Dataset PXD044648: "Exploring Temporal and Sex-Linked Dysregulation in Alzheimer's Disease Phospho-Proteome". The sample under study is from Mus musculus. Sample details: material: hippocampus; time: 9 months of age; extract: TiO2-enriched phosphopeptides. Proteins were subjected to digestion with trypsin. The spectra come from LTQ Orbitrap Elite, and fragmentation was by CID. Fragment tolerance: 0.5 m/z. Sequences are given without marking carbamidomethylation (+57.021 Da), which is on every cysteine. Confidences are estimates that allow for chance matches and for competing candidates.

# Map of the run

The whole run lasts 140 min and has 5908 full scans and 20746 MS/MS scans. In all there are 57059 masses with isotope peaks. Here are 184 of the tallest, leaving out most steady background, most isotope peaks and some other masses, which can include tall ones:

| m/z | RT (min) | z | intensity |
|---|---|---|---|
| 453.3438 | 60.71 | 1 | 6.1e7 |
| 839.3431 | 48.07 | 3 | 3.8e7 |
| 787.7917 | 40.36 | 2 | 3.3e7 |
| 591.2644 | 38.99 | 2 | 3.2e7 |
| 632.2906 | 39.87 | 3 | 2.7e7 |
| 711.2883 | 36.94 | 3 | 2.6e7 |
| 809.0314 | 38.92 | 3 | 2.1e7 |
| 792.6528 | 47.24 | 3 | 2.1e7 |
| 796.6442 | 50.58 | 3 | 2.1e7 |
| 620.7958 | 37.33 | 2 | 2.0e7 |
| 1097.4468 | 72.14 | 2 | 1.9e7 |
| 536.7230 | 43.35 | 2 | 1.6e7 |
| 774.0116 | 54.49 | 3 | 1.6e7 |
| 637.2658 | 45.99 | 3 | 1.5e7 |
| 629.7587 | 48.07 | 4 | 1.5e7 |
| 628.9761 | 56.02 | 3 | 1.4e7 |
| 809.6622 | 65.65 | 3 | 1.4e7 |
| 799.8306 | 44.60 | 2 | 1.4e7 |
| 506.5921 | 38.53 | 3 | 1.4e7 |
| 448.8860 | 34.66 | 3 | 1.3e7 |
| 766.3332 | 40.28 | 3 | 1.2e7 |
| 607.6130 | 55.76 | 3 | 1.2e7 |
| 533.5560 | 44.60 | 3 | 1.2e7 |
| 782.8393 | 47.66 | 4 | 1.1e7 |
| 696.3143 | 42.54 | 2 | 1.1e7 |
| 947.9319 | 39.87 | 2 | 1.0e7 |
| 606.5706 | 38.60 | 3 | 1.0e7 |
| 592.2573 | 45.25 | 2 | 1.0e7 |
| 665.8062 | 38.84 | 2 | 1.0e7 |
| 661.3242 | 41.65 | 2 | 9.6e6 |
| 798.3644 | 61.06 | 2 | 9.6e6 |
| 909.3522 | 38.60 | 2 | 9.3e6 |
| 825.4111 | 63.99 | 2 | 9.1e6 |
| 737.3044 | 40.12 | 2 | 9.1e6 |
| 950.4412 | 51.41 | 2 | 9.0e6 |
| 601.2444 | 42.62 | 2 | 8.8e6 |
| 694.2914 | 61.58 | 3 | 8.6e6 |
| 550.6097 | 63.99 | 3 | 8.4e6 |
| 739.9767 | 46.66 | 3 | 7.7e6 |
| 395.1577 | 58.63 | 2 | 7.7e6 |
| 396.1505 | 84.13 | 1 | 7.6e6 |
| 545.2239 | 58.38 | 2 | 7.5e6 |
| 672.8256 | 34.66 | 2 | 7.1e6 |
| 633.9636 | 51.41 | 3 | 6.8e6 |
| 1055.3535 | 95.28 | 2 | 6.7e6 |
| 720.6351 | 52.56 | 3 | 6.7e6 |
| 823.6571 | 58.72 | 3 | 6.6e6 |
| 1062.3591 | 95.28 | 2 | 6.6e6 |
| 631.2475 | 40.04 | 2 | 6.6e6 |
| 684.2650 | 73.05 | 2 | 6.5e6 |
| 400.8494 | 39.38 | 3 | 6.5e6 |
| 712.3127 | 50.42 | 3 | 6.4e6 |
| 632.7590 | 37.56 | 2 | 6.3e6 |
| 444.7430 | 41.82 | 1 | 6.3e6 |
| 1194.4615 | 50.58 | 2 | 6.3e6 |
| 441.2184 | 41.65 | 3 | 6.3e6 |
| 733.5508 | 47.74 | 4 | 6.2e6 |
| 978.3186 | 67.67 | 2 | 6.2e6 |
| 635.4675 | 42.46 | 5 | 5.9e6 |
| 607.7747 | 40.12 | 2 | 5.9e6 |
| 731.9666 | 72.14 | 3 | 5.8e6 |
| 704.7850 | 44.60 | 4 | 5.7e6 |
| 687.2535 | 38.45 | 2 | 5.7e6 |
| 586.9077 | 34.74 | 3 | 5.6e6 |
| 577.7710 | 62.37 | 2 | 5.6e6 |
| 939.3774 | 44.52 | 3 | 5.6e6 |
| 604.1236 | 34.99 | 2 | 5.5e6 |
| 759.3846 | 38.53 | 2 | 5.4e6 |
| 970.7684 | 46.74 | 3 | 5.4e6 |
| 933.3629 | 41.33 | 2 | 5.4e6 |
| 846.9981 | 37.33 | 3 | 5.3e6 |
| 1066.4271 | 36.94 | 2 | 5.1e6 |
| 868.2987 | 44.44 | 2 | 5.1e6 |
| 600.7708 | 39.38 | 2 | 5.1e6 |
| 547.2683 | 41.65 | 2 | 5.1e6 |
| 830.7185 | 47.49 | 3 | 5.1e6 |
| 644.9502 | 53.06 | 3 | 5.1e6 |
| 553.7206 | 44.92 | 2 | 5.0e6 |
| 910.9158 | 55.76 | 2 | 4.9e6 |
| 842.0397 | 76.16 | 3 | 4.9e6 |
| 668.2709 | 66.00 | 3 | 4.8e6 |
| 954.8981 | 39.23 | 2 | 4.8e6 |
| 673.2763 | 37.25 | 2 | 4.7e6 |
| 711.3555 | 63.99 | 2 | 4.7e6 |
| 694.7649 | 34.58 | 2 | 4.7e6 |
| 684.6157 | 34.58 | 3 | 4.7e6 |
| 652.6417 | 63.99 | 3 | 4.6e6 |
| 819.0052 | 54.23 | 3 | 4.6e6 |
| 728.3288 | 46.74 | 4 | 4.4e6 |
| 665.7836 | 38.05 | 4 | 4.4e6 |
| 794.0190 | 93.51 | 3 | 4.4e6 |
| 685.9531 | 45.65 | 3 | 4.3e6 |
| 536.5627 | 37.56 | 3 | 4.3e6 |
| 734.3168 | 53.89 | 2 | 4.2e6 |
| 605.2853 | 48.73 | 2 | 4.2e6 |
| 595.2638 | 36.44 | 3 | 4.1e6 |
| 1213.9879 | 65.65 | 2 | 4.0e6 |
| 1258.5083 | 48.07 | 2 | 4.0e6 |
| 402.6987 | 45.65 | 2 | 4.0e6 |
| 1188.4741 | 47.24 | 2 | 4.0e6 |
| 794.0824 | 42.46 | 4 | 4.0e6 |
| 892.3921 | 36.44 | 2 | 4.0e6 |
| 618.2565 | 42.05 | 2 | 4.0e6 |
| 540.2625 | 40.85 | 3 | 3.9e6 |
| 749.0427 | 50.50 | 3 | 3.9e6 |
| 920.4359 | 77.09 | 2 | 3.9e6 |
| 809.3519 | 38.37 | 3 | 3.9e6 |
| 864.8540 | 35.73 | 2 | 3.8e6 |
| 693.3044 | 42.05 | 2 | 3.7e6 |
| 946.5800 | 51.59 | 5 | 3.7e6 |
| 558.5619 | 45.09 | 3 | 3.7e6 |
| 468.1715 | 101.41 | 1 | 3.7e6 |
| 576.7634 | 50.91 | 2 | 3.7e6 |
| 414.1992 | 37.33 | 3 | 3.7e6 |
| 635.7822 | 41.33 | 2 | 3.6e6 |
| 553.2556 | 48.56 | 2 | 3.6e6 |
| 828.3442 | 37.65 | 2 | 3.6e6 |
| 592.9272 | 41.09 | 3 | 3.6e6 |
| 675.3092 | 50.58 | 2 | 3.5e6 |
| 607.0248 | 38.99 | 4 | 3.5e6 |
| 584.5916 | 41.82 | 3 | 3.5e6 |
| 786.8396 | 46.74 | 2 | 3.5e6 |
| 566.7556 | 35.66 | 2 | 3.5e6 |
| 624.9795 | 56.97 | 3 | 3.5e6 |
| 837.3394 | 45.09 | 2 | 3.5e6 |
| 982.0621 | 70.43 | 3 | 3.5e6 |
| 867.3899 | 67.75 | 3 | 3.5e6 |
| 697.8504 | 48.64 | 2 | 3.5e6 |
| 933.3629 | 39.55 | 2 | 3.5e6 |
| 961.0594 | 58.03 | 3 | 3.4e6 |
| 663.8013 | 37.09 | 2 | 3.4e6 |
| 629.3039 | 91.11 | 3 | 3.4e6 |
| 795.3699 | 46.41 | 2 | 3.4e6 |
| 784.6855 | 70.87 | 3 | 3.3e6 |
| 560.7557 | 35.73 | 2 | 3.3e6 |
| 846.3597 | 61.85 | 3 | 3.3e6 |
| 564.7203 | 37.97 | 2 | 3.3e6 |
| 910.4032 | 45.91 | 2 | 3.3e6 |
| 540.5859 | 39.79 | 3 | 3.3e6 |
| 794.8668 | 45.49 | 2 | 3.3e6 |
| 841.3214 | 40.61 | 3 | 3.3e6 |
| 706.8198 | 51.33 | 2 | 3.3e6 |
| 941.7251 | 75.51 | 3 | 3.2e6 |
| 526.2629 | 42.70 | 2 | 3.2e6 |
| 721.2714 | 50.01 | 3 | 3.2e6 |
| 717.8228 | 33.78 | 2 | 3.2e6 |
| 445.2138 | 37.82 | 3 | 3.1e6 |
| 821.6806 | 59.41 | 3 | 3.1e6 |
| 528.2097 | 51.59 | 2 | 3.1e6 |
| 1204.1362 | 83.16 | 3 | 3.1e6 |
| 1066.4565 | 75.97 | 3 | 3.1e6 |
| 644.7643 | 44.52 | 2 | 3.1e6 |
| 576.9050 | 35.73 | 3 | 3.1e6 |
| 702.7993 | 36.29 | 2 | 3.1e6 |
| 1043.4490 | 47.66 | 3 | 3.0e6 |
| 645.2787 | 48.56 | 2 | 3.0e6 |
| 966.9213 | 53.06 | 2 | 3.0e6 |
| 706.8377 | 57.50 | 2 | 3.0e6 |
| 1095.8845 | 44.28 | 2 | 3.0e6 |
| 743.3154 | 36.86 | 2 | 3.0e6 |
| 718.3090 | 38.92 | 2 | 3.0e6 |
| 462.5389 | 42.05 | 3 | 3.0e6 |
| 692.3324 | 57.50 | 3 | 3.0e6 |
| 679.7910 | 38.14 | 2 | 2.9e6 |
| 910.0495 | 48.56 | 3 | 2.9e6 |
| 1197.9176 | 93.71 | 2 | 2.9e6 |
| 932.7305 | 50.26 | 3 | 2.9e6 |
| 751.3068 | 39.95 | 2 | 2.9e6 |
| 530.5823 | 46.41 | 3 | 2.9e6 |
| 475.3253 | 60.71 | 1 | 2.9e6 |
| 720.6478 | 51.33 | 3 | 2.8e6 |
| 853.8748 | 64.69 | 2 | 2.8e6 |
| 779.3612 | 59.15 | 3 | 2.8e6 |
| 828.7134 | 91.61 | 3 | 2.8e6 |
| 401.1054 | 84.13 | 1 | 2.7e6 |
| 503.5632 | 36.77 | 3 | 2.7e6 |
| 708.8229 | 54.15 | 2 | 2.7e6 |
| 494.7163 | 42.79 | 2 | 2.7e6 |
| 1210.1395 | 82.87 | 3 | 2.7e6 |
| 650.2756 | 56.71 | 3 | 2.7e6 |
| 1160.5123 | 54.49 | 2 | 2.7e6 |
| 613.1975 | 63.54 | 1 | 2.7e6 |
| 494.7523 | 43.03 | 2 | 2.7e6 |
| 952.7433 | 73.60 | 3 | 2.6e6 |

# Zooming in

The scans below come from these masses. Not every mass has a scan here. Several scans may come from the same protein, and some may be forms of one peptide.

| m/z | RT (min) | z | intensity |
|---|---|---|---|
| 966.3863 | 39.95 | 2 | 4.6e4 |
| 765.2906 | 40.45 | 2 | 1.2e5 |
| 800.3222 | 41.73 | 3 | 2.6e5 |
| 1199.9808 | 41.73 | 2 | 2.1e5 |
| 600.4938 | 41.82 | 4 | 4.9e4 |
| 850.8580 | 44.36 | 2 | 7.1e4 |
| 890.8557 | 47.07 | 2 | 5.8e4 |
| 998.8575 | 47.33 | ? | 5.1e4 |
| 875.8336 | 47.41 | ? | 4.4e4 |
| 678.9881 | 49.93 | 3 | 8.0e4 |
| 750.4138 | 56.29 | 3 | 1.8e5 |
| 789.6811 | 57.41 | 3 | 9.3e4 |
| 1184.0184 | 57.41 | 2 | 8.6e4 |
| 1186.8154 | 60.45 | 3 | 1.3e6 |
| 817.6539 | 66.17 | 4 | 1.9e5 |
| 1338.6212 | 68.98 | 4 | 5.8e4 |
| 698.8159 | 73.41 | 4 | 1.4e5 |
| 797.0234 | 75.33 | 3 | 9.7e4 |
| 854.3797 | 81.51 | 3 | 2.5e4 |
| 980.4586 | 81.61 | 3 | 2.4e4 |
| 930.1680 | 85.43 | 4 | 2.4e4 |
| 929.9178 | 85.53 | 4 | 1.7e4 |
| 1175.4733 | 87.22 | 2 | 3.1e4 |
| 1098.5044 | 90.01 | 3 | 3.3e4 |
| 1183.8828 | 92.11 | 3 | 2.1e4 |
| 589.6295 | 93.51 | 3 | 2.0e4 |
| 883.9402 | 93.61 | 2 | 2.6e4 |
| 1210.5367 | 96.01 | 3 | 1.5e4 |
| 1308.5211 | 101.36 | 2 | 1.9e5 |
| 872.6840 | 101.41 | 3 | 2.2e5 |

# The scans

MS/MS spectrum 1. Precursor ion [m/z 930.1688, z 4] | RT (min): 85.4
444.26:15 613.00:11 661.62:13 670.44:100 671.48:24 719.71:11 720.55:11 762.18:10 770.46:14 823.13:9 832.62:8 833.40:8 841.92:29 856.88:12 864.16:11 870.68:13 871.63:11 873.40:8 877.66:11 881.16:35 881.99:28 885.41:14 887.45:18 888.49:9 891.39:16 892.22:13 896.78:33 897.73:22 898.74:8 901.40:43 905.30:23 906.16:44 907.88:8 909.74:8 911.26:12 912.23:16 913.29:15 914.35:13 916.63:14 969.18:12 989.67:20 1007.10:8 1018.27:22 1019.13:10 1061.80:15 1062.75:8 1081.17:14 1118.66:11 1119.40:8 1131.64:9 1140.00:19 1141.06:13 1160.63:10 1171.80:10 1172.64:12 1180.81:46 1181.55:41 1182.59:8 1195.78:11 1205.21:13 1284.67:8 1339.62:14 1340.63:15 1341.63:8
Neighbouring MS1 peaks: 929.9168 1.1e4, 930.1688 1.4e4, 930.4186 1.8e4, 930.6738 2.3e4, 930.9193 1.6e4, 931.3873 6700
Labelled peaks: y9 = 887.45 | y9++ = 444.26 | y13 = 1339.62 | y13++ = 670.44 | y15++ +TV = 770.46 | y20++ = 1018.27 | y21++ +S = 1061.80 | y24++ +GDD = 1205.21 | b20++ = 989.67 | b23++ +SLT = 1140.00 | y14-H3PO4 = 1340.63 | b18-H2O++ = 881.16 | b24-H2O++ = 1180.81 | y9 iso1 = 888.49 | y14-H3PO4 iso1 = 1341.63
Best hit: VGLVEDS[Phospho]PSTAGDGDDSPVVSLTVPSTS[Phospho]PPSSSGLSR isolated at M+1 (0.50); else VGLVEDSPS[Phospho]TAGDGDDSPVVSLTVPSTS[Phospho]PPSSSGLSR isolated at M+1 (0.05); else VGLVEDS[Phospho]PSTAGDGDDSPVVSLTVPS[Phospho]TSPPSSSGLSR isolated at M+1 (0.05); else VGLVEDSPSTAGDGDDS[Phospho]PVVSLTVPSTS[Phospho]PPSSSGLSR isolated at M+1 (0.05)
Protein: Phosphofurin acidic cluster sorting protein 1 (Pacs1, Q8K212), if the peptide is right

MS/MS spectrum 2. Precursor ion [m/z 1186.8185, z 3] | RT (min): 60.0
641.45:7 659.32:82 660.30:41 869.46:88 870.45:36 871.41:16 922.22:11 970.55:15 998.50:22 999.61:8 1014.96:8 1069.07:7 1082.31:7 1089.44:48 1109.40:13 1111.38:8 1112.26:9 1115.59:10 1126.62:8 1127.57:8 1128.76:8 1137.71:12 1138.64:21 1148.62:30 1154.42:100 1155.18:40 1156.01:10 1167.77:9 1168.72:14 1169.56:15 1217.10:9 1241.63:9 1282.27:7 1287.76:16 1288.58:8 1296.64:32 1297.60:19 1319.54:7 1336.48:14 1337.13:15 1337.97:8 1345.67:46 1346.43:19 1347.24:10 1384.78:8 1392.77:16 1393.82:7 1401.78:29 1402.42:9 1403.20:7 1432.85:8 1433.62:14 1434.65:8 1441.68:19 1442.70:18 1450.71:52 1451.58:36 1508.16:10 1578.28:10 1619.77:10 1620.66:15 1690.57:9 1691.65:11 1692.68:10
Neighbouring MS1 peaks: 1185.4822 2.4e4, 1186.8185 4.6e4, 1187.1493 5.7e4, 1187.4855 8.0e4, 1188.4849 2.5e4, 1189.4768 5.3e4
Labelled peaks: y7 = 659.32 | y9 +PL = 869.46 | y10 +E = 998.50 | y11 +Q = 1126.62 | y12 +D = 1241.63 | y18++ = 970.55 | y25++ = 1392.77 | b12 = 1433.62 | b15 +SVA = 1690.57 | b21++ = 1217.10 | b23++ +QE = 1345.67 | b25++ +PL = 1450.71 | b28++ +PSA = 1578.28 | y7-H2O = 641.45 | y24-H2O++ = 1319.54 | b23-H3PO4++ = 1296.64 | b23-H2O++ = 1336.48 | b25-H3PO4++ = 1401.78 | b14 or y29-H2O++ = 1619.77 | parent-H3PO4+++ = 1154.42 | y9 iso1 = 870.45 | y10 iso1 = 999.61 | b12 iso1 = 1434.65 | b15 iso1 = 1691.65
Best hit: SQSELDDQHDYDSVAS[Phospho]DEDTDQEPLPSAGATR (0.60); else SQSELDDQHDYDSVASDEDT[Phospho]DQEPLPSAGATR (0.15); else SQSELDDQHDYDS[Phospho]VASDEDTDQEPLPSAGATR (0.10)
Protein: ARF GTPase-activating protein GIT1 (Git1, Q68FF6)

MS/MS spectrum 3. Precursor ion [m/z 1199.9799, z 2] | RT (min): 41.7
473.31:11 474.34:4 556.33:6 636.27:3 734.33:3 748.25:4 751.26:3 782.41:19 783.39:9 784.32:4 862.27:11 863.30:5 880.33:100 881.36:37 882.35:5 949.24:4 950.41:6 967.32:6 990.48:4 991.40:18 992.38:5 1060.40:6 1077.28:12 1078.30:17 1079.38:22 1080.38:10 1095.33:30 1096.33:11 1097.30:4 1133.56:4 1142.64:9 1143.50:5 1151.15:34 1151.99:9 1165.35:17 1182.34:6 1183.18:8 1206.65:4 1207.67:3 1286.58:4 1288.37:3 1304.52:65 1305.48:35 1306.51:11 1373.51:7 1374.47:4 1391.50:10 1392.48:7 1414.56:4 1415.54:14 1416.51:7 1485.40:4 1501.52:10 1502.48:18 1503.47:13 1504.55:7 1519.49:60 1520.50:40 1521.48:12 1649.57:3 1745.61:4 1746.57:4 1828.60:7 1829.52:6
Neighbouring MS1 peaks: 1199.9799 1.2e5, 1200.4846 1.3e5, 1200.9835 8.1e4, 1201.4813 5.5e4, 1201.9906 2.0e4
Labelled peaks: y4 = 473.31 | y7 +PET[Phospho] = 880.33 | y9 +AQ = 1079.38 | y11 +PQ = 1304.52 | b6 = 751.26 | b8 +SE = 967.32 | b9 +Q = 1095.33 | b12 +PQA = 1391.50 | b13 +Q = 1519.49 | b15 +PE = 1745.61 | y5-H3PO4 = 556.33 | y5-H2O = 636.27 | y7-H3PO4 = 782.41 | y7-H2O = 862.27 | y8-H2O = 990.48 | y8-NH3 = 991.40 | y11-H3PO4 = 1206.65 | y11-H2O = 1286.58 | y12-H2O = 1414.56 | y12-NH3 = 1415.54 | b8-H2O = 949.24 | b9-H2O = 1077.28 | b9-NH3 = 1078.30 | b12-H2O = 1373.51 | b13-H2O = 1501.52 | b13-NH3 = 1502.48 | b16-H3PO4 = 1828.60 | parent-H3PO4++ = 1151.15 | y4 iso1 = 474.34 | y7 iso1 = 881.36 | y8-NH3 iso1 = 992.38 | y9 iso1 = 1080.38 | b9 iso1 = 1096.33 | y11-H3PO4 iso1 = 1207.67 | y11 iso1 = 1305.48 | b12 iso1 = 1392.48 | y12-NH3 iso1 = 1416.51 | b13-NH3 iso1 = 1503.47 | b13 iso1 = 1520.50 | b15 iso1 = 1746.57 | b16-H3PO4 iso1 = 1829.52
Best hit: SEMCENSEQPQAQPET[Phospho]PTQK (0.95)
Protein: Reticulon-3 (Rtn3, Q9ES97)

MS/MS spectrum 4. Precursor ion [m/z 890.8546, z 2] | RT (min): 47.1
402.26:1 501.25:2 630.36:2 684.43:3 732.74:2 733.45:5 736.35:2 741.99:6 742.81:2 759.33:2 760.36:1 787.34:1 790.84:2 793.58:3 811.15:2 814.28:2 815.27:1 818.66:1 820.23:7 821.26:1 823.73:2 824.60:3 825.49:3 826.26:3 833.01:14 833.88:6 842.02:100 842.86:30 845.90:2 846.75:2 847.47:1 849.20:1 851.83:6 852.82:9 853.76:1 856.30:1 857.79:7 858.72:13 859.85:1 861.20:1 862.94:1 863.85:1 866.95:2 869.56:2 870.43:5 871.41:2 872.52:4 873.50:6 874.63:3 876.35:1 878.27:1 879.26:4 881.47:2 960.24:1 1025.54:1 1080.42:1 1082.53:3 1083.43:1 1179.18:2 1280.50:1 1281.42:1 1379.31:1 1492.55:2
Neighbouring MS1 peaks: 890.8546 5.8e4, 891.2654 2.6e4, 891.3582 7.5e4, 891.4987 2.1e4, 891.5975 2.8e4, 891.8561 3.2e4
Labelled peaks: y6 = 630.36 | y10 = 1082.53 | y13++ +S[Phospho]SE = 733.45 | y8-H2O = 870.43 | y13-H3PO4++ = 684.43 | y14-H3PO4++ = 741.99 | parent-H3PO4++ = 842.02 | y10 iso1 = 1083.43
Best hit: AEDS[Phospho]SEGHEEEVLGGR (0.60); else AEDSS[Phospho]EGHEEEVLGGR (0.40)
Protein: Receptor-type tyrosine-protein phosphatase-like N (Ptprn, Q60673)

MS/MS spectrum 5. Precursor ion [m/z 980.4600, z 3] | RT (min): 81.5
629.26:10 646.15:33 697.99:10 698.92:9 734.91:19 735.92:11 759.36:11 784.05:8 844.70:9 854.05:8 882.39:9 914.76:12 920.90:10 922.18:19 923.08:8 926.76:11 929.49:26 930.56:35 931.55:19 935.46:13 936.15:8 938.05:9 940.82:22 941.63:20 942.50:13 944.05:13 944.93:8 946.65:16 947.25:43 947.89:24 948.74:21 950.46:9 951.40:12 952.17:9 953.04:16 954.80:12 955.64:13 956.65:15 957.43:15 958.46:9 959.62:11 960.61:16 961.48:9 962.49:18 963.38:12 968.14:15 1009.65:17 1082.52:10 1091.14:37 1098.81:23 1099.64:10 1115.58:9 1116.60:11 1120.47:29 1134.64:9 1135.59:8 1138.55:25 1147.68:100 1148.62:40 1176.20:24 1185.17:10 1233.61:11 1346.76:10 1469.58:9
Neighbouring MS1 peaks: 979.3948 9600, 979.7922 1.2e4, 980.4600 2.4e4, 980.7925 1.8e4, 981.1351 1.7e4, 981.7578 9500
Labelled peaks: y6 = 646.15 | y7 +L = 759.36 | y15++ = 854.05 | y17++ +EV = 968.14 | b9 = 1134.64 | b10 +V = 1233.61 | b17++ = 1009.65 | b18++ +Y = 1091.14 | b19++ +L = 1147.68 | b23++ = 1346.76 | b9-H2O = 1116.60 | b17-H3PO4++ = 960.61 | b19-H3PO4++ = 1098.81 | parent-H3PO4+++ = 947.89
Best hit: RT[Phospho]PSLLEQEVKPSTELEYLGPDEND (0.50); else RTPS[Phospho]LLEQEVKPSTELEYLGPDEND (0.35)
Protein: Solute carrier family 2, facilitated glucose transporter member 4 (Slc2a4, P14142)

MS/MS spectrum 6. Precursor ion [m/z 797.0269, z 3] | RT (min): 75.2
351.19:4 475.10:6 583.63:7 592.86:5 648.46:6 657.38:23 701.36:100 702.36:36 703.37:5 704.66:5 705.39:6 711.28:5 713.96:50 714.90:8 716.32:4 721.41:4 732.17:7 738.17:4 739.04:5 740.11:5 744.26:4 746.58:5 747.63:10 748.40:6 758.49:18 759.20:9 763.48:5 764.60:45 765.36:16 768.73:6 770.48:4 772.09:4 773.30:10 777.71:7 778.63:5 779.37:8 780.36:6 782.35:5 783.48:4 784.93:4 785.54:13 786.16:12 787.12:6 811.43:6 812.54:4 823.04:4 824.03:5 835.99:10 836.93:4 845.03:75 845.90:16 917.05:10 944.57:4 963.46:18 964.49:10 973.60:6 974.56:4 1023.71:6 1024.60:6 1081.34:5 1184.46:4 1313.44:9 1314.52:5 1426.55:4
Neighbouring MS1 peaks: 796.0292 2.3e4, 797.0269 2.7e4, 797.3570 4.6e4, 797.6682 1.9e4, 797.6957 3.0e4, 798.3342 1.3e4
Labelled peaks: y4 = 475.10 | y6 +PE = 701.36 | y8 +YV = 963.46 | b6 = 711.28 | b11 = 1184.46 | b11++ = 592.86 | b12 +E = 1313.44 | b12++ = 657.38 | b13 +I = 1426.55 | b13++ = 713.96 | b15++ +YV = 845.03 | y7-H2O = 782.35 | b14-H3PO4++ = 746.58 | b14-H2O++ = 786.16 | b15-H2O++ = 835.99 | b18-H3PO4++ = 944.57 | parent-H3PO4+++ = 764.60 | y6 iso1 = 702.36 | y8 iso1 = 964.49 | b12 iso1 = 1314.52
Best hit: QNS[Phospho]ATESADSIEIYVPEAQTR (0.60); else QNSAT[Phospho]ESADSIEIYVPEAQTR (0.20); else QNSATES[Phospho]ADSIEIYVPEAQTR (0.05)
Protein: Disks large-associated protein 4 (Dlgap4, B1AZP2)

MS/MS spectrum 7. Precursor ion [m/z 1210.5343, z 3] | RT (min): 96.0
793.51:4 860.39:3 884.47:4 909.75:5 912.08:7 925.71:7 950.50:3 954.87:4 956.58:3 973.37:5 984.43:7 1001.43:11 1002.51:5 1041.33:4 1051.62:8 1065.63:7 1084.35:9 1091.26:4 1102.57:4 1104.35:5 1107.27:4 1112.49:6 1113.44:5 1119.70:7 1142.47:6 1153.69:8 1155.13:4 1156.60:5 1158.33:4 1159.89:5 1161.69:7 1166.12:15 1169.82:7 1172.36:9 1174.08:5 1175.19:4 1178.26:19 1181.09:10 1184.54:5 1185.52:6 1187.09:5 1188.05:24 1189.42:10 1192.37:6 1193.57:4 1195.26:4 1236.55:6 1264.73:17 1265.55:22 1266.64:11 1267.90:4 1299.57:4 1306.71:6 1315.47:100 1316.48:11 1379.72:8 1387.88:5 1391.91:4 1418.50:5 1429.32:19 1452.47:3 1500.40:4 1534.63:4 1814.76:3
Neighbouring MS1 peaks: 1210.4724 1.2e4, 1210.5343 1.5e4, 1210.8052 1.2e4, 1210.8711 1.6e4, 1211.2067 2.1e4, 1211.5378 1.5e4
Labelled peaks: y22++ = 1264.73 | y23++ +T = 1315.47 | y25++ +DI = 1429.32 | b9 = 1001.43 | b10 +T = 1102.57 | y11-H3PO4 = 1156.60 | y11-H2O = 1236.55 | parent-H3PO4+++ = 1178.26 | b9 iso1 = 1002.51
Best hit: VNPYSVIDITPLQEDQPSS[Phospho]PDANT[Phospho]EEEGVGLR (0.70); else VNPYSVIDITPLQEDQPS[Phospho]SPDANT[Phospho]EEEGVGLR (0.10); else VNPYSVIDITPLQEDQPS[Phospho]S[Phospho]PDANTEEEGVGLR (0.10)
Protein: Rho guanine nucleotide exchange factor 10 (Arhgef10, Q8C033)

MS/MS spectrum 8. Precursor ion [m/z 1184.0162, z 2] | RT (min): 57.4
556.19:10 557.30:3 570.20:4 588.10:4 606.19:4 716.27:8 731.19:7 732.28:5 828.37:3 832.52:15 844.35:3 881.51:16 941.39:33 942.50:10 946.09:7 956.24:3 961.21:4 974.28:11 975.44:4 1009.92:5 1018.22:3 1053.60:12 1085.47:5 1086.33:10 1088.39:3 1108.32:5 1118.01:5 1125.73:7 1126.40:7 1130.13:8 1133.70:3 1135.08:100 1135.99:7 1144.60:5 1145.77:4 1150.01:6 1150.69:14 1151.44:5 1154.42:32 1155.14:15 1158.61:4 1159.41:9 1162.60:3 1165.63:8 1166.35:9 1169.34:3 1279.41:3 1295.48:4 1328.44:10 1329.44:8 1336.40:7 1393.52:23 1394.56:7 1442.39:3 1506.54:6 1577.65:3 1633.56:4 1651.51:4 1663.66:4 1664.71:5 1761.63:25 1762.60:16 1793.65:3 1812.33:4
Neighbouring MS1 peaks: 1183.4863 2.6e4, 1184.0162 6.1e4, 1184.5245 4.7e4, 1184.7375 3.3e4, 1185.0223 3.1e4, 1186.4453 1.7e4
Labelled peaks: y6 = 556.19 | y7 +C = 716.27 | y9 +GA = 844.35 | y10 +P = 941.39 | y11 +S[Phospho] = 1108.32 | y14 +GGG = 1279.41 | y15 +G = 1336.40 | y16 +G = 1393.52 | y17 +L = 1506.54 | y18 +A = 1577.65 | y19 +S = 1664.71 | y20 +P = 1761.63 | y20++ = 881.51 | y23++ +GAE = 1009.92 | y24++ +S = 1053.60 | b7 = 606.19 | b11 = 974.28 | b13 +GG = 1088.39 | b20 = 1651.51 | y16-H3PO4 = 1295.48 | y20-H3PO4 = 1663.66 | b7-H2O = 588.10 | b11-H2O = 956.24 | b17-H3PO4 = 1328.44 | b20-H2O = 1633.56 | b21-H2O = 1793.65 | y20-H3PO4++ or y19++ = 832.52 | parent-H3PO4++ = 1135.08 | y6 iso1 = 557.30 | y10 iso1 = 942.50 | b11 iso1 = 975.44 | b17-H3PO4 iso1 = 1329.44 | y16 iso1 = 1394.56 | y20 iso1 = 1762.60
Best hit: SSSSGAEPSALGGGGGS[Phospho]PGACPALGAK (0.99)
Protein: Reticulon-3 (Rtn3, Q9ES97)

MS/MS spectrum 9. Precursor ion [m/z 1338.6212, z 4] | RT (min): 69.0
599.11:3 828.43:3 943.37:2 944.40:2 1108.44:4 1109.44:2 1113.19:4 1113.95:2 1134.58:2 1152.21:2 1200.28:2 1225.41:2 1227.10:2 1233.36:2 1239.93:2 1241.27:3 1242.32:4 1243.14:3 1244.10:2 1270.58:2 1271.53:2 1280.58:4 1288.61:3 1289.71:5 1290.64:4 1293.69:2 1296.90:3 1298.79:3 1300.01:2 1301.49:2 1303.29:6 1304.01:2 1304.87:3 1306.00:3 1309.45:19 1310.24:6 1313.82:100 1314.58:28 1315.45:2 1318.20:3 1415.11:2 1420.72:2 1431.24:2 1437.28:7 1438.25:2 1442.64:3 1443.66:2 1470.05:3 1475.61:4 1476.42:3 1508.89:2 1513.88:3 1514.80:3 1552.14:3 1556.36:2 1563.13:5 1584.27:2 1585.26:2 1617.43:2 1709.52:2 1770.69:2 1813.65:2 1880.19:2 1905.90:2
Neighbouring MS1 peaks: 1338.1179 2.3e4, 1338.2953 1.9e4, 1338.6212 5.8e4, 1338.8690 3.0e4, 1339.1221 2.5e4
Labelled peaks: no assignments
Best hit: not identified

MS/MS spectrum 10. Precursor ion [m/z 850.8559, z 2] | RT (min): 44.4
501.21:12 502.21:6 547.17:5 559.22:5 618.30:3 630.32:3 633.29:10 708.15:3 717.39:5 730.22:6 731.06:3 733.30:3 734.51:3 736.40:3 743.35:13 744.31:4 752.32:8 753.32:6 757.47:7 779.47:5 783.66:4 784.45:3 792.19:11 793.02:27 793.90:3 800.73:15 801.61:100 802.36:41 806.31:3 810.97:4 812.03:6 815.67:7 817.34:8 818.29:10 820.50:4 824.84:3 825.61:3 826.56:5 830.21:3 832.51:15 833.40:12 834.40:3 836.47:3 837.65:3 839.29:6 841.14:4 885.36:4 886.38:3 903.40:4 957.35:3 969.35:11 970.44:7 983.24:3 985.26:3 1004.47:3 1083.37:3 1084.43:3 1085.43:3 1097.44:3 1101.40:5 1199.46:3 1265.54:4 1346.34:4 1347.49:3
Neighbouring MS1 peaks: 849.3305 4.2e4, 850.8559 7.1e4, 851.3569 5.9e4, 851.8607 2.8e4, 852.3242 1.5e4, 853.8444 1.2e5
Labelled peaks: y6 = 547.17 | y7 +A = 618.30 | y8 +D = 733.30 | y13 = 1346.34 | b10 = 1083.37 | b10-H3PO4 = 985.26 | parent-H3PO4++ = 801.61 | y13 iso1 = 1347.49
Best hit: AAVLSDS[Phospho]EDDAGNASAK (0.80); else AAVLS[Phospho]DSEDDAGNASAK (0.15)
Protein: Protein IWS1 homolog (Iws1, Q8C1D8)

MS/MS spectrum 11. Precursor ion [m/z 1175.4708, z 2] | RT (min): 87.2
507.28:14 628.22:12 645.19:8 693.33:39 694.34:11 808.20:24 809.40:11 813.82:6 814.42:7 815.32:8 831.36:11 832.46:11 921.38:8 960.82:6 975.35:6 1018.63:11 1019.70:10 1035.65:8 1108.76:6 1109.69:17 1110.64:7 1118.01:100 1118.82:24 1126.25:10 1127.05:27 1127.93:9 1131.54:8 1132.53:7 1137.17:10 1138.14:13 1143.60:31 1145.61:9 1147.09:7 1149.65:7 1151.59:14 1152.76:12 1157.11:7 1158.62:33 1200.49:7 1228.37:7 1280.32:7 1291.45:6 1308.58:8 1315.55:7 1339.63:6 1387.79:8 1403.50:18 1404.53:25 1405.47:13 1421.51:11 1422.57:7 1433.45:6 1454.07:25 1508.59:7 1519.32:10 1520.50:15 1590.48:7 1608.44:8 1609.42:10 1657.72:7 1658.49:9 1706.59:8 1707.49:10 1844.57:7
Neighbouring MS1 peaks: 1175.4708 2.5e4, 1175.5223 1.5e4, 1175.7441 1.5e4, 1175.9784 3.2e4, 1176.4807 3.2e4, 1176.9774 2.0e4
Labelled peaks: y5 = 507.28 | y7 +GE = 693.33 | y8 +D = 808.20 | y9 +L = 921.38 | y10 +N = 1035.65 | y14 = 1519.32 | y18++ = 1018.63 | b6 = 645.19 | b7 +W = 831.36 | b10 +SS[Phospho]D = 1200.49 | b11 +D = 1315.55 | b14 +NLD = 1657.72 | y14-H3PO4 = 1421.51 | b6-NH3 = 628.22 | b7-NH3 = 814.42 | y7 iso1 = 694.34 | y14-H3PO4 iso1 = 1422.57
Best hit: SNISGWWSS[Phospho]DDNLDGEGGAFR (0.55); else SNISGWWS[Phospho]SDDNLDGEGGAFR (0.40)
Protein: Disks large-associated protein 4 (Dlgap4, B1AZP2)

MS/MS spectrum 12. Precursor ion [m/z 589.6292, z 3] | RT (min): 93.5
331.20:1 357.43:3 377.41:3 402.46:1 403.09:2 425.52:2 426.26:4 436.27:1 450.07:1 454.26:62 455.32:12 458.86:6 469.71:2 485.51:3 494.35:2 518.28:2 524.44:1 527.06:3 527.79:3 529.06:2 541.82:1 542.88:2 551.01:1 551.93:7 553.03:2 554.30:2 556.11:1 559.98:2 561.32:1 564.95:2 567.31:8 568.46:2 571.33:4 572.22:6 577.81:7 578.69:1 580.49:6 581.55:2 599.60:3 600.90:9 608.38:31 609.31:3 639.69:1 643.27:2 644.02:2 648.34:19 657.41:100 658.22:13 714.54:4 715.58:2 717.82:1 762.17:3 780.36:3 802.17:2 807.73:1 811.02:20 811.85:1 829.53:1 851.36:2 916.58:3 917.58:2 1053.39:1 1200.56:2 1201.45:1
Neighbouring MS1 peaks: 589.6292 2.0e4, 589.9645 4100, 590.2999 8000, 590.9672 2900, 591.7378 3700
Labelled peaks: y3 +PIK = 357.43 | y4 +P = 454.26 | y5 +L = 567.31 | y6 +F = 714.54 | y8 +SD = 916.58 | y8++ = 458.86 | b6 = 780.36 | b7 +A = 851.36 | b7++ = 426.26 | b8++ +S = 469.71 | b10 +DF = 1200.56 | b10++ = 600.90 | b11++ +L = 657.41 | b14++ +PPI = 811.02 | b7-H3PO4++ = 377.41 | b10-H3PO4++ = 551.93 | b11-H2O++ = 648.34 | y11++ or b11-H3PO4++ = 608.38 | y4 iso1 = 455.32 | y5 iso1 = 568.46 | y6 iso1 = 715.58 | y8 iso1 = 917.58 | b10 iso1 = 1201.45
Best hit: RDS[Phospho]LDLASDFLPPIK (0.90); else RDSLDLAS[Phospho]DFLPPIK (0.05)
Protein: Aquaporin-4 (Aqp4, A0A5F8MQ17)

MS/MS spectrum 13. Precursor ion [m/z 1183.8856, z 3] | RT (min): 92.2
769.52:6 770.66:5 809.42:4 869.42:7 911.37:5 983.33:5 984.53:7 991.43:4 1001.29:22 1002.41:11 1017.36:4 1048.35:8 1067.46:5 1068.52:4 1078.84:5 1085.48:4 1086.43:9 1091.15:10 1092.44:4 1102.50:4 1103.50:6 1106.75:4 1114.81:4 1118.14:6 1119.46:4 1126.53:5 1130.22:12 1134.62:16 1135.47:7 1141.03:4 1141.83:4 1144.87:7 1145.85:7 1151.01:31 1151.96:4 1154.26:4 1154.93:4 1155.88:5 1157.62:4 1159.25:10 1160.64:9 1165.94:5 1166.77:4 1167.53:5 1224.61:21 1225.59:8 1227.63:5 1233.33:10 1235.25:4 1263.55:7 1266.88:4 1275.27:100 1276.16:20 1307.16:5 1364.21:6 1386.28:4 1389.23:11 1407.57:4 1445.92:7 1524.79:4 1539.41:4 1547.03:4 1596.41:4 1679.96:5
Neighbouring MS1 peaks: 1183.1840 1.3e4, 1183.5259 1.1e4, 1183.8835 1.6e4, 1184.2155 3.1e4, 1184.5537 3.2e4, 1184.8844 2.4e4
Labelled peaks: y10 = 1103.50 | y16++ = 869.42 | y20++ = 1119.46 | y23++ +TPL = 1275.27 | y25++ +DI = 1389.23 | b9 = 1001.29 | b10 +T = 1102.50 | y10-NH3 = 1086.43 | b9-NH3 = 984.53 | parent-H3PO4+++ = 1151.01 | b9 iso1 = 1002.41
Best hit: VNPYSVIDITPLQEDQPSS[Phospho]PDANTEEEGVGLR (0.75); else VNPYSVIDITPLQEDQPS[Phospho]SPDANTEEEGVGLR (0.10)
Protein: Rho guanine nucleotide exchange factor 10 (Arhgef10, Q8C033)

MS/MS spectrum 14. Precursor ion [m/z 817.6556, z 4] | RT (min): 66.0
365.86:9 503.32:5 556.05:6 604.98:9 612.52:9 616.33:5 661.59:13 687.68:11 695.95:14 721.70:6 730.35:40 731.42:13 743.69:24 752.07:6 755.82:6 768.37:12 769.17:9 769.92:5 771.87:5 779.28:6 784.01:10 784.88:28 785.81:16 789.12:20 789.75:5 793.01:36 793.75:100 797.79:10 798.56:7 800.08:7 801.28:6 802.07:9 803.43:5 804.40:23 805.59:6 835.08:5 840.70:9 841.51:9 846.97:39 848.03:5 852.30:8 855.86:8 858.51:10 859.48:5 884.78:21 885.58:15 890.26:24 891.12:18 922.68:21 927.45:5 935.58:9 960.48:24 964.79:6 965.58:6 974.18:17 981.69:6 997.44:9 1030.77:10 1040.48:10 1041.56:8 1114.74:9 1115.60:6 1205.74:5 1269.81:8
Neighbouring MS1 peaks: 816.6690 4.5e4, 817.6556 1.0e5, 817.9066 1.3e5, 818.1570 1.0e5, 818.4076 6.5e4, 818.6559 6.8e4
Labelled peaks: y7 = 730.35 | y7++ = 365.86 | y8 +Q = 858.51 | y17++ = 974.18 | y18++ +L = 1030.77 | y18+++ = 687.68 | y20++ +PA = 1114.74 | y20+++ = 743.69 | y22+++ +RT[Phospho] = 855.86 | y24+++ +LS = 922.68 | y25+++ +L = 960.48 | b4 = 503.32 | b10++ = 604.98 | b15++ = 935.58 | b21++ = 1269.81 | b21+++ = 846.97 | y18-H3PO4++ = 981.69 | b11-H3PO4++ = 612.52 | b12-H3PO4++ = 695.95 | b11++ or b17-H3PO4+++ = 661.59 | b7-H2O or y8-NH3 = 841.51 | b8 or b17++ = 1040.48 | parent-H3PO4++++ = 793.01 | y7 iso1 = 731.42
Best hit: M[Oxidation]NQLLSRT[Phospho]PALS[Phospho]PQRPLTTQQPQSGTLK (0.60); else M[Oxidation]NQLLS[Phospho]RTPALS[Phospho]PQRPLTTQQPQSGTLK (0.30)
Protein: Synapsin-2 (Syn2, Q64332)

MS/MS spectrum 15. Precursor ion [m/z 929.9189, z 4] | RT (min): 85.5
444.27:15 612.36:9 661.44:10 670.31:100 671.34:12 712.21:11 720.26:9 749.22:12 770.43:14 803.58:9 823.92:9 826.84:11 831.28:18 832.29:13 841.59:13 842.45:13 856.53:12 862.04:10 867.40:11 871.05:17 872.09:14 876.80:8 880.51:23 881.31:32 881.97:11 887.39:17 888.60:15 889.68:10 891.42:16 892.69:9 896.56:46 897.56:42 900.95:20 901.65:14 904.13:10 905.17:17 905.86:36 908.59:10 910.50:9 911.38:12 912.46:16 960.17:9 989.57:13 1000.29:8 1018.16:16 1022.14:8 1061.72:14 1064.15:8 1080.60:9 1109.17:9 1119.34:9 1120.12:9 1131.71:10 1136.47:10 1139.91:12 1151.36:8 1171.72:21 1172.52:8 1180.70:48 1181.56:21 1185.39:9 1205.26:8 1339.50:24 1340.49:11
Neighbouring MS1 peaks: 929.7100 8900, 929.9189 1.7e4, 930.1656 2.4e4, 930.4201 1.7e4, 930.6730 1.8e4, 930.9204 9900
Labelled peaks: y9 = 887.39 | y9++ = 444.27 | y13 = 1339.50 | y13++ = 670.31 | y15++ +TV = 770.43 | y20++ = 1018.16 | y21++ +S = 1061.72 | y22++ +D = 1119.34 | y24++ +GD = 1205.26 | b11 = 1136.47 | b20++ = 989.57 | b23++ +SLT = 1139.91 | b18-H3PO4++ = 841.59 | b18-H2O++ = 881.31 | b22-H2O++ = 1080.60 | b24-H2O++ = 1180.70 | parent-H3PO4++++ = 905.86 | y13 iso1 = 1340.49
Best hit: VGLVEDS[Phospho]PSTAGDGDDSPVVSLTVPSTS[Phospho]PPSSSGLSR (0.50); else VGLVEDSPS[Phospho]TAGDGDDSPVVSLTVPSTS[Phospho]PPSSSGLSR (0.10); else VGLVEDS[Phospho]PSTAGDGDDSPVVSLTVPS[Phospho]TSPPSSSGLSR (0.05); else VGLVEDS[Phospho]PSTAGDGDDSPVVSLTVPST[Phospho]SPPSSSGLSR (0.05)
Protein: Phosphofurin acidic cluster sorting protein 1 (Pacs1, Q8K212), if the peptide is right

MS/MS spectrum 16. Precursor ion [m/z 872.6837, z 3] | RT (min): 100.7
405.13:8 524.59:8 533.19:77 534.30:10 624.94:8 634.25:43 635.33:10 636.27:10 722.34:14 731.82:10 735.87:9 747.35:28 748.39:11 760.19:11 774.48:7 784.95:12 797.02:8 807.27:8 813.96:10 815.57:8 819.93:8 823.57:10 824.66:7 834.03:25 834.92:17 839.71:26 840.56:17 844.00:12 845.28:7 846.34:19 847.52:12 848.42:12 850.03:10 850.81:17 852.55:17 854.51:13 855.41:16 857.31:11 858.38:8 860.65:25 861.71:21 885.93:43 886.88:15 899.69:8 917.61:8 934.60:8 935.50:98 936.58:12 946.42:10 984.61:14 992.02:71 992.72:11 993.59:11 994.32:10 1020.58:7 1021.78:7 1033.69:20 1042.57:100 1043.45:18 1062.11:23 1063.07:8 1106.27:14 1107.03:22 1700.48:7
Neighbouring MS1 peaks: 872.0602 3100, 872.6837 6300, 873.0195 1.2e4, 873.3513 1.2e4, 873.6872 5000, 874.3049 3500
Labelled peaks: y3 +EEK = 405.13 | y5 +GA = 533.19 | y6 +T = 634.25 | y7 +L = 747.35 | y8 +V = 846.34 | y9 +A = 917.61 | y10++ +M = 524.59 | b13++ = 784.95 | b15++ +MA = 885.93 | b16++ +V = 935.50 | b17++ +L = 992.02 | b18++ +T = 1042.57 | b20++ +GA = 1106.27 | b13-H3PO4++ = 735.87 | b18-H3PO4++ = 993.59 | y5 iso1 = 534.30 | y6 iso1 = 635.33 | y7 iso1 = 748.39 | y8 iso1 = 847.52
Best hit: YVEDT[Phospho]DGSS[Phospho]PEDLMAVLTGAEEK (0.40); else YVEDTDGS[Phospho]S[Phospho]PEDLMAVLTGAEEK (0.20); else Y[Phospho]VEDTDGSS[Phospho]PEDLMAVLTGAEEK (0.15); else YVEDT[Phospho]DGS[Phospho]SPEDLMAVLTGAEEK (0.05)
Protein: Reticulon-3 (Rtn3, Q9ES97)

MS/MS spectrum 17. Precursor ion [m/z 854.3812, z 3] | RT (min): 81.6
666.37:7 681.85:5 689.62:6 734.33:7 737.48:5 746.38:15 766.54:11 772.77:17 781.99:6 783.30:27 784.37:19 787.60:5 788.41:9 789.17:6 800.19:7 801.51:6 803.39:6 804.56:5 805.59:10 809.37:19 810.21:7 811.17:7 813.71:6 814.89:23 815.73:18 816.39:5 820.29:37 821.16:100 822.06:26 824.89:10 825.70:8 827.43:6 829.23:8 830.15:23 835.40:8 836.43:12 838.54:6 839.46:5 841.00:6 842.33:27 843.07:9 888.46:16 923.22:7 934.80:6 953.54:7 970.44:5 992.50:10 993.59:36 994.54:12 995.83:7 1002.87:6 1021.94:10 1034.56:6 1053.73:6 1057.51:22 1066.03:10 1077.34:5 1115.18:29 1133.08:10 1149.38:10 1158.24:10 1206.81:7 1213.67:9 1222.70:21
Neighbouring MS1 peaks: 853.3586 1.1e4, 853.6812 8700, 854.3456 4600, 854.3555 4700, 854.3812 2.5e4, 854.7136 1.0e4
Labelled peaks: y20++ = 1133.08 | b9 = 842.33 | b14++ = 746.38 | b15++ +F = 820.29 | b18++ +HPL = 993.59 | b19++ +G = 1021.94 | b20++ +A = 1057.51 | b21++ +D = 1115.18 | b23++ +SQ = 1222.70 | b21-H3PO4++ = 1066.03 | b23-H2O++ = 1213.67
Best hit: [Gln->pyro-Glu]-QGGASQSDKT[Phospho]PEELFHPLGADSQV (0.85)
Protein: Solute carrier family 2, facilitated glucose transporter member 1 (Slc2a1, P17809)

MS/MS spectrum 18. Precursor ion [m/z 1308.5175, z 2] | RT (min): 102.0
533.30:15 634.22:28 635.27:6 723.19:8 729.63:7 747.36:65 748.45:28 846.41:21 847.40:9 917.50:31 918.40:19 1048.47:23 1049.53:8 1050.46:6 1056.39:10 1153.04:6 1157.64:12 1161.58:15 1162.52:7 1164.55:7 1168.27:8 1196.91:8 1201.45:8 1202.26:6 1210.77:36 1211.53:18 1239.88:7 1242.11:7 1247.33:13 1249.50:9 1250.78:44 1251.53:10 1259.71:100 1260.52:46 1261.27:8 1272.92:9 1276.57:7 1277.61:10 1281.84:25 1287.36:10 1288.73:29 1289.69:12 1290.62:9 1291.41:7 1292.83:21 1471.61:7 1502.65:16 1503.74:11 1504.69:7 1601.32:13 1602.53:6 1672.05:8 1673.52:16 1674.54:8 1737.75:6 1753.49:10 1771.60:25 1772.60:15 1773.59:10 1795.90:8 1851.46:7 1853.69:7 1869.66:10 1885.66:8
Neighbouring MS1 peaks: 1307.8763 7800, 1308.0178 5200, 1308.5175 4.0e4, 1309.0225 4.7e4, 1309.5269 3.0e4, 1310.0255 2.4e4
Labelled peaks: y5 = 533.30 | y6 +T = 634.22 | y7 +L = 747.36 | y8 +V = 846.41 | y9 +A = 917.50 | y10 +M = 1048.47 | y11 +L = 1161.58 | y12 +D = 1276.57 | y14 +PE = 1502.65 | b6 = 723.19 | b16 = 1869.66 | b16-H3PO4 = 1771.60 | parent-H3PO4++ = 1259.71 | y6 iso1 = 635.27 | y7 iso1 = 748.45 | y8 iso1 = 847.40 | y9 iso1 = 918.40 | y10 iso1 = 1049.53 | y11 iso1 = 1162.52 | y14 iso1 = 1503.74 | b16-H3PO4 iso1 = 1772.60
Best hit: YVEDTDGS[Phospho]S[Phospho]PEDLMAVLTGAEEK (0.90); else YVEDT[Phospho]DGSS[Phospho]PEDLMAVLTGAEEK (0.05)
Protein: Reticulon-3 (Rtn3, Q9ES97)

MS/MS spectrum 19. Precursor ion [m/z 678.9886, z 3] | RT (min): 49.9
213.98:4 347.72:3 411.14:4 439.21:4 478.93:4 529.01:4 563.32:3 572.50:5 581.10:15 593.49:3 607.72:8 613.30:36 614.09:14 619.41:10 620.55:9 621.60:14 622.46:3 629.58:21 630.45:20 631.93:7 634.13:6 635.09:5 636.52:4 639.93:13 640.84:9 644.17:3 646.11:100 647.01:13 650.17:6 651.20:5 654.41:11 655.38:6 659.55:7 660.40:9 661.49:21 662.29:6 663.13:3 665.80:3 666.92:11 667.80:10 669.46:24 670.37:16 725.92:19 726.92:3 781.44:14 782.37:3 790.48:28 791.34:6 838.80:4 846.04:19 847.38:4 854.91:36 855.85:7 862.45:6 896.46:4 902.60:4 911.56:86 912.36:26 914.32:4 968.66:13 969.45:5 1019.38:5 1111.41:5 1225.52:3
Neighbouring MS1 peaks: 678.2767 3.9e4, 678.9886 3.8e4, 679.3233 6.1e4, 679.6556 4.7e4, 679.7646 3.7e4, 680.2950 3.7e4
Labelled peaks: y12++ = 631.93 | y14++ +ST = 725.92 | y15++ +E = 790.48 | y16++ +E = 854.91 | y17++ +L = 911.56 | y18++ +N = 968.66 | b2 +VN = 213.98 | y15-H2O++ = 781.44 | y16-H2O++ = 846.04 | y17-H3PO4++ = 862.45 | y18-H3PO4+++ = 613.30 | b4-NH3 = 439.21 | b6-H2O = 654.41 | b12-H3PO4++ = 621.60 | b12-H2O++ = 661.49 | b17-H3PO4++ = 847.38
Best hit: VNLEESTGVENS[Phospho]PAGARPK (0.85)
Protein: Sec1 family domain-containing protein 1 (Scfd1, Q8BRF7)

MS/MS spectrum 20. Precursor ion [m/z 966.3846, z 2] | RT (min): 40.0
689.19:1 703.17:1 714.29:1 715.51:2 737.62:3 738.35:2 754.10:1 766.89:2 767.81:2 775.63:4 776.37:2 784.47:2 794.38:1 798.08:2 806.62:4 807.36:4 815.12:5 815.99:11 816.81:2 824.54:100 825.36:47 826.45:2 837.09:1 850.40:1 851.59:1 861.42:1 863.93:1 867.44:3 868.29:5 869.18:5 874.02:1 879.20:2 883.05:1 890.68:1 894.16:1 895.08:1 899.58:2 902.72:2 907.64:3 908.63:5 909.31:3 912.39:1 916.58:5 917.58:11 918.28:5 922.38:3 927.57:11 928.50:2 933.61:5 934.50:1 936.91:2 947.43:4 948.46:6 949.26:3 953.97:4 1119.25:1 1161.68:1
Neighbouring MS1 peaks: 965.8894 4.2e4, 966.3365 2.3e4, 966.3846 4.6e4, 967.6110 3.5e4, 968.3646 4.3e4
Labelled peaks: no assignments
Best hit: no confident match

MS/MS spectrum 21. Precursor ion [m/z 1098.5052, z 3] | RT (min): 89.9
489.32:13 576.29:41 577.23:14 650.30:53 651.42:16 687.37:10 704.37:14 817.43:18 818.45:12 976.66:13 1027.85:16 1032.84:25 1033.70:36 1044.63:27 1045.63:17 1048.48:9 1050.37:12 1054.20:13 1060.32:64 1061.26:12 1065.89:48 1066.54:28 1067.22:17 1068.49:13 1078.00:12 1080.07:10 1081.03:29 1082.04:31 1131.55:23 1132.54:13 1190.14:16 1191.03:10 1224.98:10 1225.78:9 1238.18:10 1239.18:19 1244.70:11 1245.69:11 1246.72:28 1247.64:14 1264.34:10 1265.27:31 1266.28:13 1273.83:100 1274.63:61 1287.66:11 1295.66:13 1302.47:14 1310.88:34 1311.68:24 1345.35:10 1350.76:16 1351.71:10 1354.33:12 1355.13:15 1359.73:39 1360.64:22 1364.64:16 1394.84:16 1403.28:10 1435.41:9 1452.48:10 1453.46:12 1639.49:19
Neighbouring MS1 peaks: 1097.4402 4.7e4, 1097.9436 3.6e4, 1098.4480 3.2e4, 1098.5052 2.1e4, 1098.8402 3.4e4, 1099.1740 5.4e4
Labelled peaks: y5 = 489.32 | y6 +S = 576.29 | y7 +Q = 704.37 | y8 +L = 817.43 | y10 +NL = 1044.63 | y11 +S = 1131.55 | y12 +L = 1244.70 | y24++ = 1265.27 | y28++ = 1435.41 | b21++ = 1082.04 | b24++ +SNL = 1239.18 | b25++ +L = 1295.66 | b26++ +Q = 1359.73 | b27++ +S = 1403.28 | y7-NH3 = 687.37 | b7-H2O = 650.30 | b24-H3PO4++ = 1190.14 | b25-H3PO4++ = 1246.72 | b26-H3PO4++ = 1310.88 | b27-H3PO4++ = 1354.33 | b20-H3PO4++ or y19-H2O++ = 976.66 | b26-H2O++ or y27-H3PO4++ = 1350.76 | parent-H3PO4+++ = 1065.89 | y6 iso1 = 577.23 | b7-H2O iso1 = 651.42 | y8 iso1 = 818.45 | y10 iso1 = 1045.63 | y11 iso1 = 1132.54 | y12 iso1 = 1245.69
Best hit: HSVTAATPPPS[Phospho]PTSGES[Phospho]GDLLSNLLQSPSSAK (0.30); else HSVTAAT[Phospho]PPPS[Phospho]PTSGESGDLLSNLLQSPSSAK (0.15); else HSVTAATPPPS[Phospho]PTS[Phospho]GESGDLLSNLLQSPSSAK (0.15); else HSVTAAT[Phospho]PPPSPTSGES[Phospho]GDLLSNLLQSPSSAK (0.10)
Protein: Exportin-6 (Xpo6, Q924Z6), if the peptide is right

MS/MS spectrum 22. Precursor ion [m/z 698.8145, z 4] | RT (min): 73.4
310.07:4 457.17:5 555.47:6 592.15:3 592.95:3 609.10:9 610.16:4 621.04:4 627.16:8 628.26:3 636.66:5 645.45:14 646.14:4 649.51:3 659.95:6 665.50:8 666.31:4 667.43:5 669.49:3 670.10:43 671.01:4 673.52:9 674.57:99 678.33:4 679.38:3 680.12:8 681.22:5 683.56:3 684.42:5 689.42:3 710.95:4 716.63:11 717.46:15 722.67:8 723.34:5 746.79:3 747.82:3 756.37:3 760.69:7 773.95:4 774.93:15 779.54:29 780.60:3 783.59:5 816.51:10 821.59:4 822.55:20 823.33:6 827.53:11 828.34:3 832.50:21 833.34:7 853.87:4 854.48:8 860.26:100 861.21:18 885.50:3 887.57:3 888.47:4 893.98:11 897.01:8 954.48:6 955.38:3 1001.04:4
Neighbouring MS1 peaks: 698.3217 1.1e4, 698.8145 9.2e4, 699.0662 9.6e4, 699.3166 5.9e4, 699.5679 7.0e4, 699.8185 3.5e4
Labelled peaks: y12++ = 717.46 | y13++ +D = 774.93 | y14++ +D = 832.50 | y15++ +E = 897.01 | y16++ +D = 954.48 | y20+++ = 779.54 | y21+++ +E = 822.55 | y22+++ +L = 860.26 | y23+++ +T = 893.98 | b4 = 457.17 | b6 +GL = 627.16 | b7 +E = 756.37 | b8 +E = 885.50 | b18-H3PO4++ = 1001.04 | parent-H3PO4++++ = 674.57 | b6 iso1 = 628.26
Best hit: LTLEGLEEDEDDDDDKVS[Phospho]PTVLHK (0.90); else LTLEGLEEDEDDDDDKVSPT[Phospho]VLHK (0.10)
Protein: Glycerophosphocholine phosphodiesterase GPCPD1 (Gpcpd1, Q8C0L9)

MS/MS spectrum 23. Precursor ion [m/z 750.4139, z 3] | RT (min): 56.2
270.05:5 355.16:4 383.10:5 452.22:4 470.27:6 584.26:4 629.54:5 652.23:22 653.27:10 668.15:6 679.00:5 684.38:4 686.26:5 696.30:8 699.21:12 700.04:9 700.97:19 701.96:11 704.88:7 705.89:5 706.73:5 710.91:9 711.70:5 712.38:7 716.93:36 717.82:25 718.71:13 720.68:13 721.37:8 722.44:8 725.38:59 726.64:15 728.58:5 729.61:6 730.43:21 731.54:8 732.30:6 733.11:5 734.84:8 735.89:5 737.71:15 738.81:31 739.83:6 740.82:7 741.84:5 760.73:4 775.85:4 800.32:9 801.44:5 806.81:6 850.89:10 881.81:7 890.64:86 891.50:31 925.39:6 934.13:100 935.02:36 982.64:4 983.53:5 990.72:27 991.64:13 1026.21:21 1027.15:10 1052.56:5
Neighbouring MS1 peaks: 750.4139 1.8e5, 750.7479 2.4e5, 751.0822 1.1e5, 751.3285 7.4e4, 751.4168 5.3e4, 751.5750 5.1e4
Labelled peaks: y7 = 730.43 | y16++ = 890.64 | y17++ +S = 934.13 | y18++ +L = 990.72 | y19++ +A = 1026.21 | y20+++ +P = 716.93 | b3 +TPA = 270.05 | b4 +L = 383.10 | b5 +S = 470.27 | y7-H2O = 712.38 | b5-H2O = 452.22 | y7 iso1 = 731.54
Best hit: TPALSPQRPLTTQQPQSGTLK (0.90)
Protein: Synapsin-2 (Syn2, Q64332)

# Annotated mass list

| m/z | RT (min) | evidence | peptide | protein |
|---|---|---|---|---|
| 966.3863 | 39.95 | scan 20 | unknown | - |
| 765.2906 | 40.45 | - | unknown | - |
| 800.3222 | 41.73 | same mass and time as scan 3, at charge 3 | SEMCENSEQPQAQPET[Phospho]PTQK | Rtn3 |
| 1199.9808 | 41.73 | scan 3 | SEMCENSEQPQAQPET[Phospho]PTQK | Rtn3 |
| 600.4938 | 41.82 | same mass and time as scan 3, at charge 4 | SEMCENSEQPQAQPET[Phospho]PTQK | Rtn3 |
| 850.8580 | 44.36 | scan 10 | AAVLSDS[Phospho]EDDAGNASAK (site uncertain) | Iws1 |
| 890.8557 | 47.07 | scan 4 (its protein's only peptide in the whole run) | AEDS[Phospho]SEGHEEEVLGGR (site uncertain) | Ptprn (rests on one peptide) |
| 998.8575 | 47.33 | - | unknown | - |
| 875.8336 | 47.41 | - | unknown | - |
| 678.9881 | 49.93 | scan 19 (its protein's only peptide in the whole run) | VNLEESTGVENS[Phospho]PAGARPK | Scfd1 (rests on one peptide) |
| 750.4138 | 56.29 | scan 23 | TPALSPQRPLTTQQPQSGTLK | Syn2 |
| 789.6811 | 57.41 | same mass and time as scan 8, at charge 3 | SSSSGAEPSALGGGGGS[Phospho]PGACPALGAK | Rtn3 |
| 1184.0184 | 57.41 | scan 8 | SSSSGAEPSALGGGGGS[Phospho]PGACPALGAK | Rtn3 |
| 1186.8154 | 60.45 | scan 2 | SQSELDDQHDYDSVAS[Phospho]DEDTDQEPLPSAGATR (site uncertain) | Git1 |
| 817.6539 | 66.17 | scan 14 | M[Oxidation]NQLLSRT[Phospho]PALS[Phospho]PQRPLTTQQPQSGTLK (site uncertain) | Syn2 |
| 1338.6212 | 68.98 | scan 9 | unknown | - |
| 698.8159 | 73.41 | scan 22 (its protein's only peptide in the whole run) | LTLEGLEEDEDDDDDKVS[Phospho]PTVLHK (site uncertain) | Gpcpd1 (rests on one peptide) |
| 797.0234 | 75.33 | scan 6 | QNS[Phospho]ATESADSIEIYVPEAQTR (site uncertain) | Dlgap4 |
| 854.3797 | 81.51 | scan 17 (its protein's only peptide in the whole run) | [Gln->pyro-Glu]-QGGASQSDKT[Phospho]PEELFHPLGADSQV | Slc2a1 (rests on one peptide) |
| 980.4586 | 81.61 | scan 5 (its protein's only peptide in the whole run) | RT[Phospho]PSLLEQEVKPSTELEYLGPDEND (site uncertain) | Slc2a4 (rests on one peptide) |
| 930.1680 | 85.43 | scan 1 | VGLVEDS[Phospho]PSTAGDGDDSPVVSLTVPSTS[Phospho]PPSSSGLSR isolated at M+1 (uncertain) | Pacs1, if the peptide is right |
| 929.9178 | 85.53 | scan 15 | VGLVEDS[Phospho]PSTAGDGDDSPVVSLTVPSTS[Phospho]PPSSSGLSR (only a guess) | Pacs1, if the peptide is right |
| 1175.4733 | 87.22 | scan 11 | SNISGWWSS[Phospho]DDNLDGEGGAFR (site uncertain) | Dlgap4 |
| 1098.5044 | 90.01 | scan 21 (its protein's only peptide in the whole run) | HSVTAATPPPS[Phospho]PTSGES[Phospho]GDLLSNLLQSPSSAK (only a guess) | Xpo6, if the peptide is right (rests on one peptide) |
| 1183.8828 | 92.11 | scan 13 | VNPYSVIDITPLQEDQPSS[Phospho]PDANTEEEGVGLR (site uncertain) | Arhgef10 |
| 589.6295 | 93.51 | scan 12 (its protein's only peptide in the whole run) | RDS[Phospho]LDLASDFLPPIK (site uncertain) | Aqp4 (rests on one peptide) |
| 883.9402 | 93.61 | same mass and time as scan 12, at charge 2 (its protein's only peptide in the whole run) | RDS[Phospho]LDLASDFLPPIK (site uncertain) | Aqp4 (rests on one peptide) |
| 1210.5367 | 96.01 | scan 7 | VNPYSVIDITPLQEDQPSS[Phospho]PDANT[Phospho]EEEGVGLR (site uncertain) | Arhgef10 |
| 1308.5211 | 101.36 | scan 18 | YVEDTDGS[Phospho]S[Phospho]PEDLMAVLTGAEEK (site uncertain) | Rtn3 |
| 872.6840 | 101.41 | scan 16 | YVEDT[Phospho]DGSS[Phospho]PEDLMAVLTGAEEK (site uncertain) | Rtn3 |

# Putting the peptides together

- Scans 3, 8, 16 and 18: 3 peptides of Reticulon-3 (Rtn3, Q9ES97). These scans cover residues 15-41, 509-528 and 589-611 of its 964 residues.
- Scans 6 and 11: 2 peptides of Disks large-associated protein 4 (Dlgap4, B1AZP2). These scans cover residues 199-219 and 971-991 of its 992 residues.
- Scans 14 and 23: 2 peptides of Synapsin-2 (Syn2, Q64332). These scans cover residues 415-442 of its 586 residues.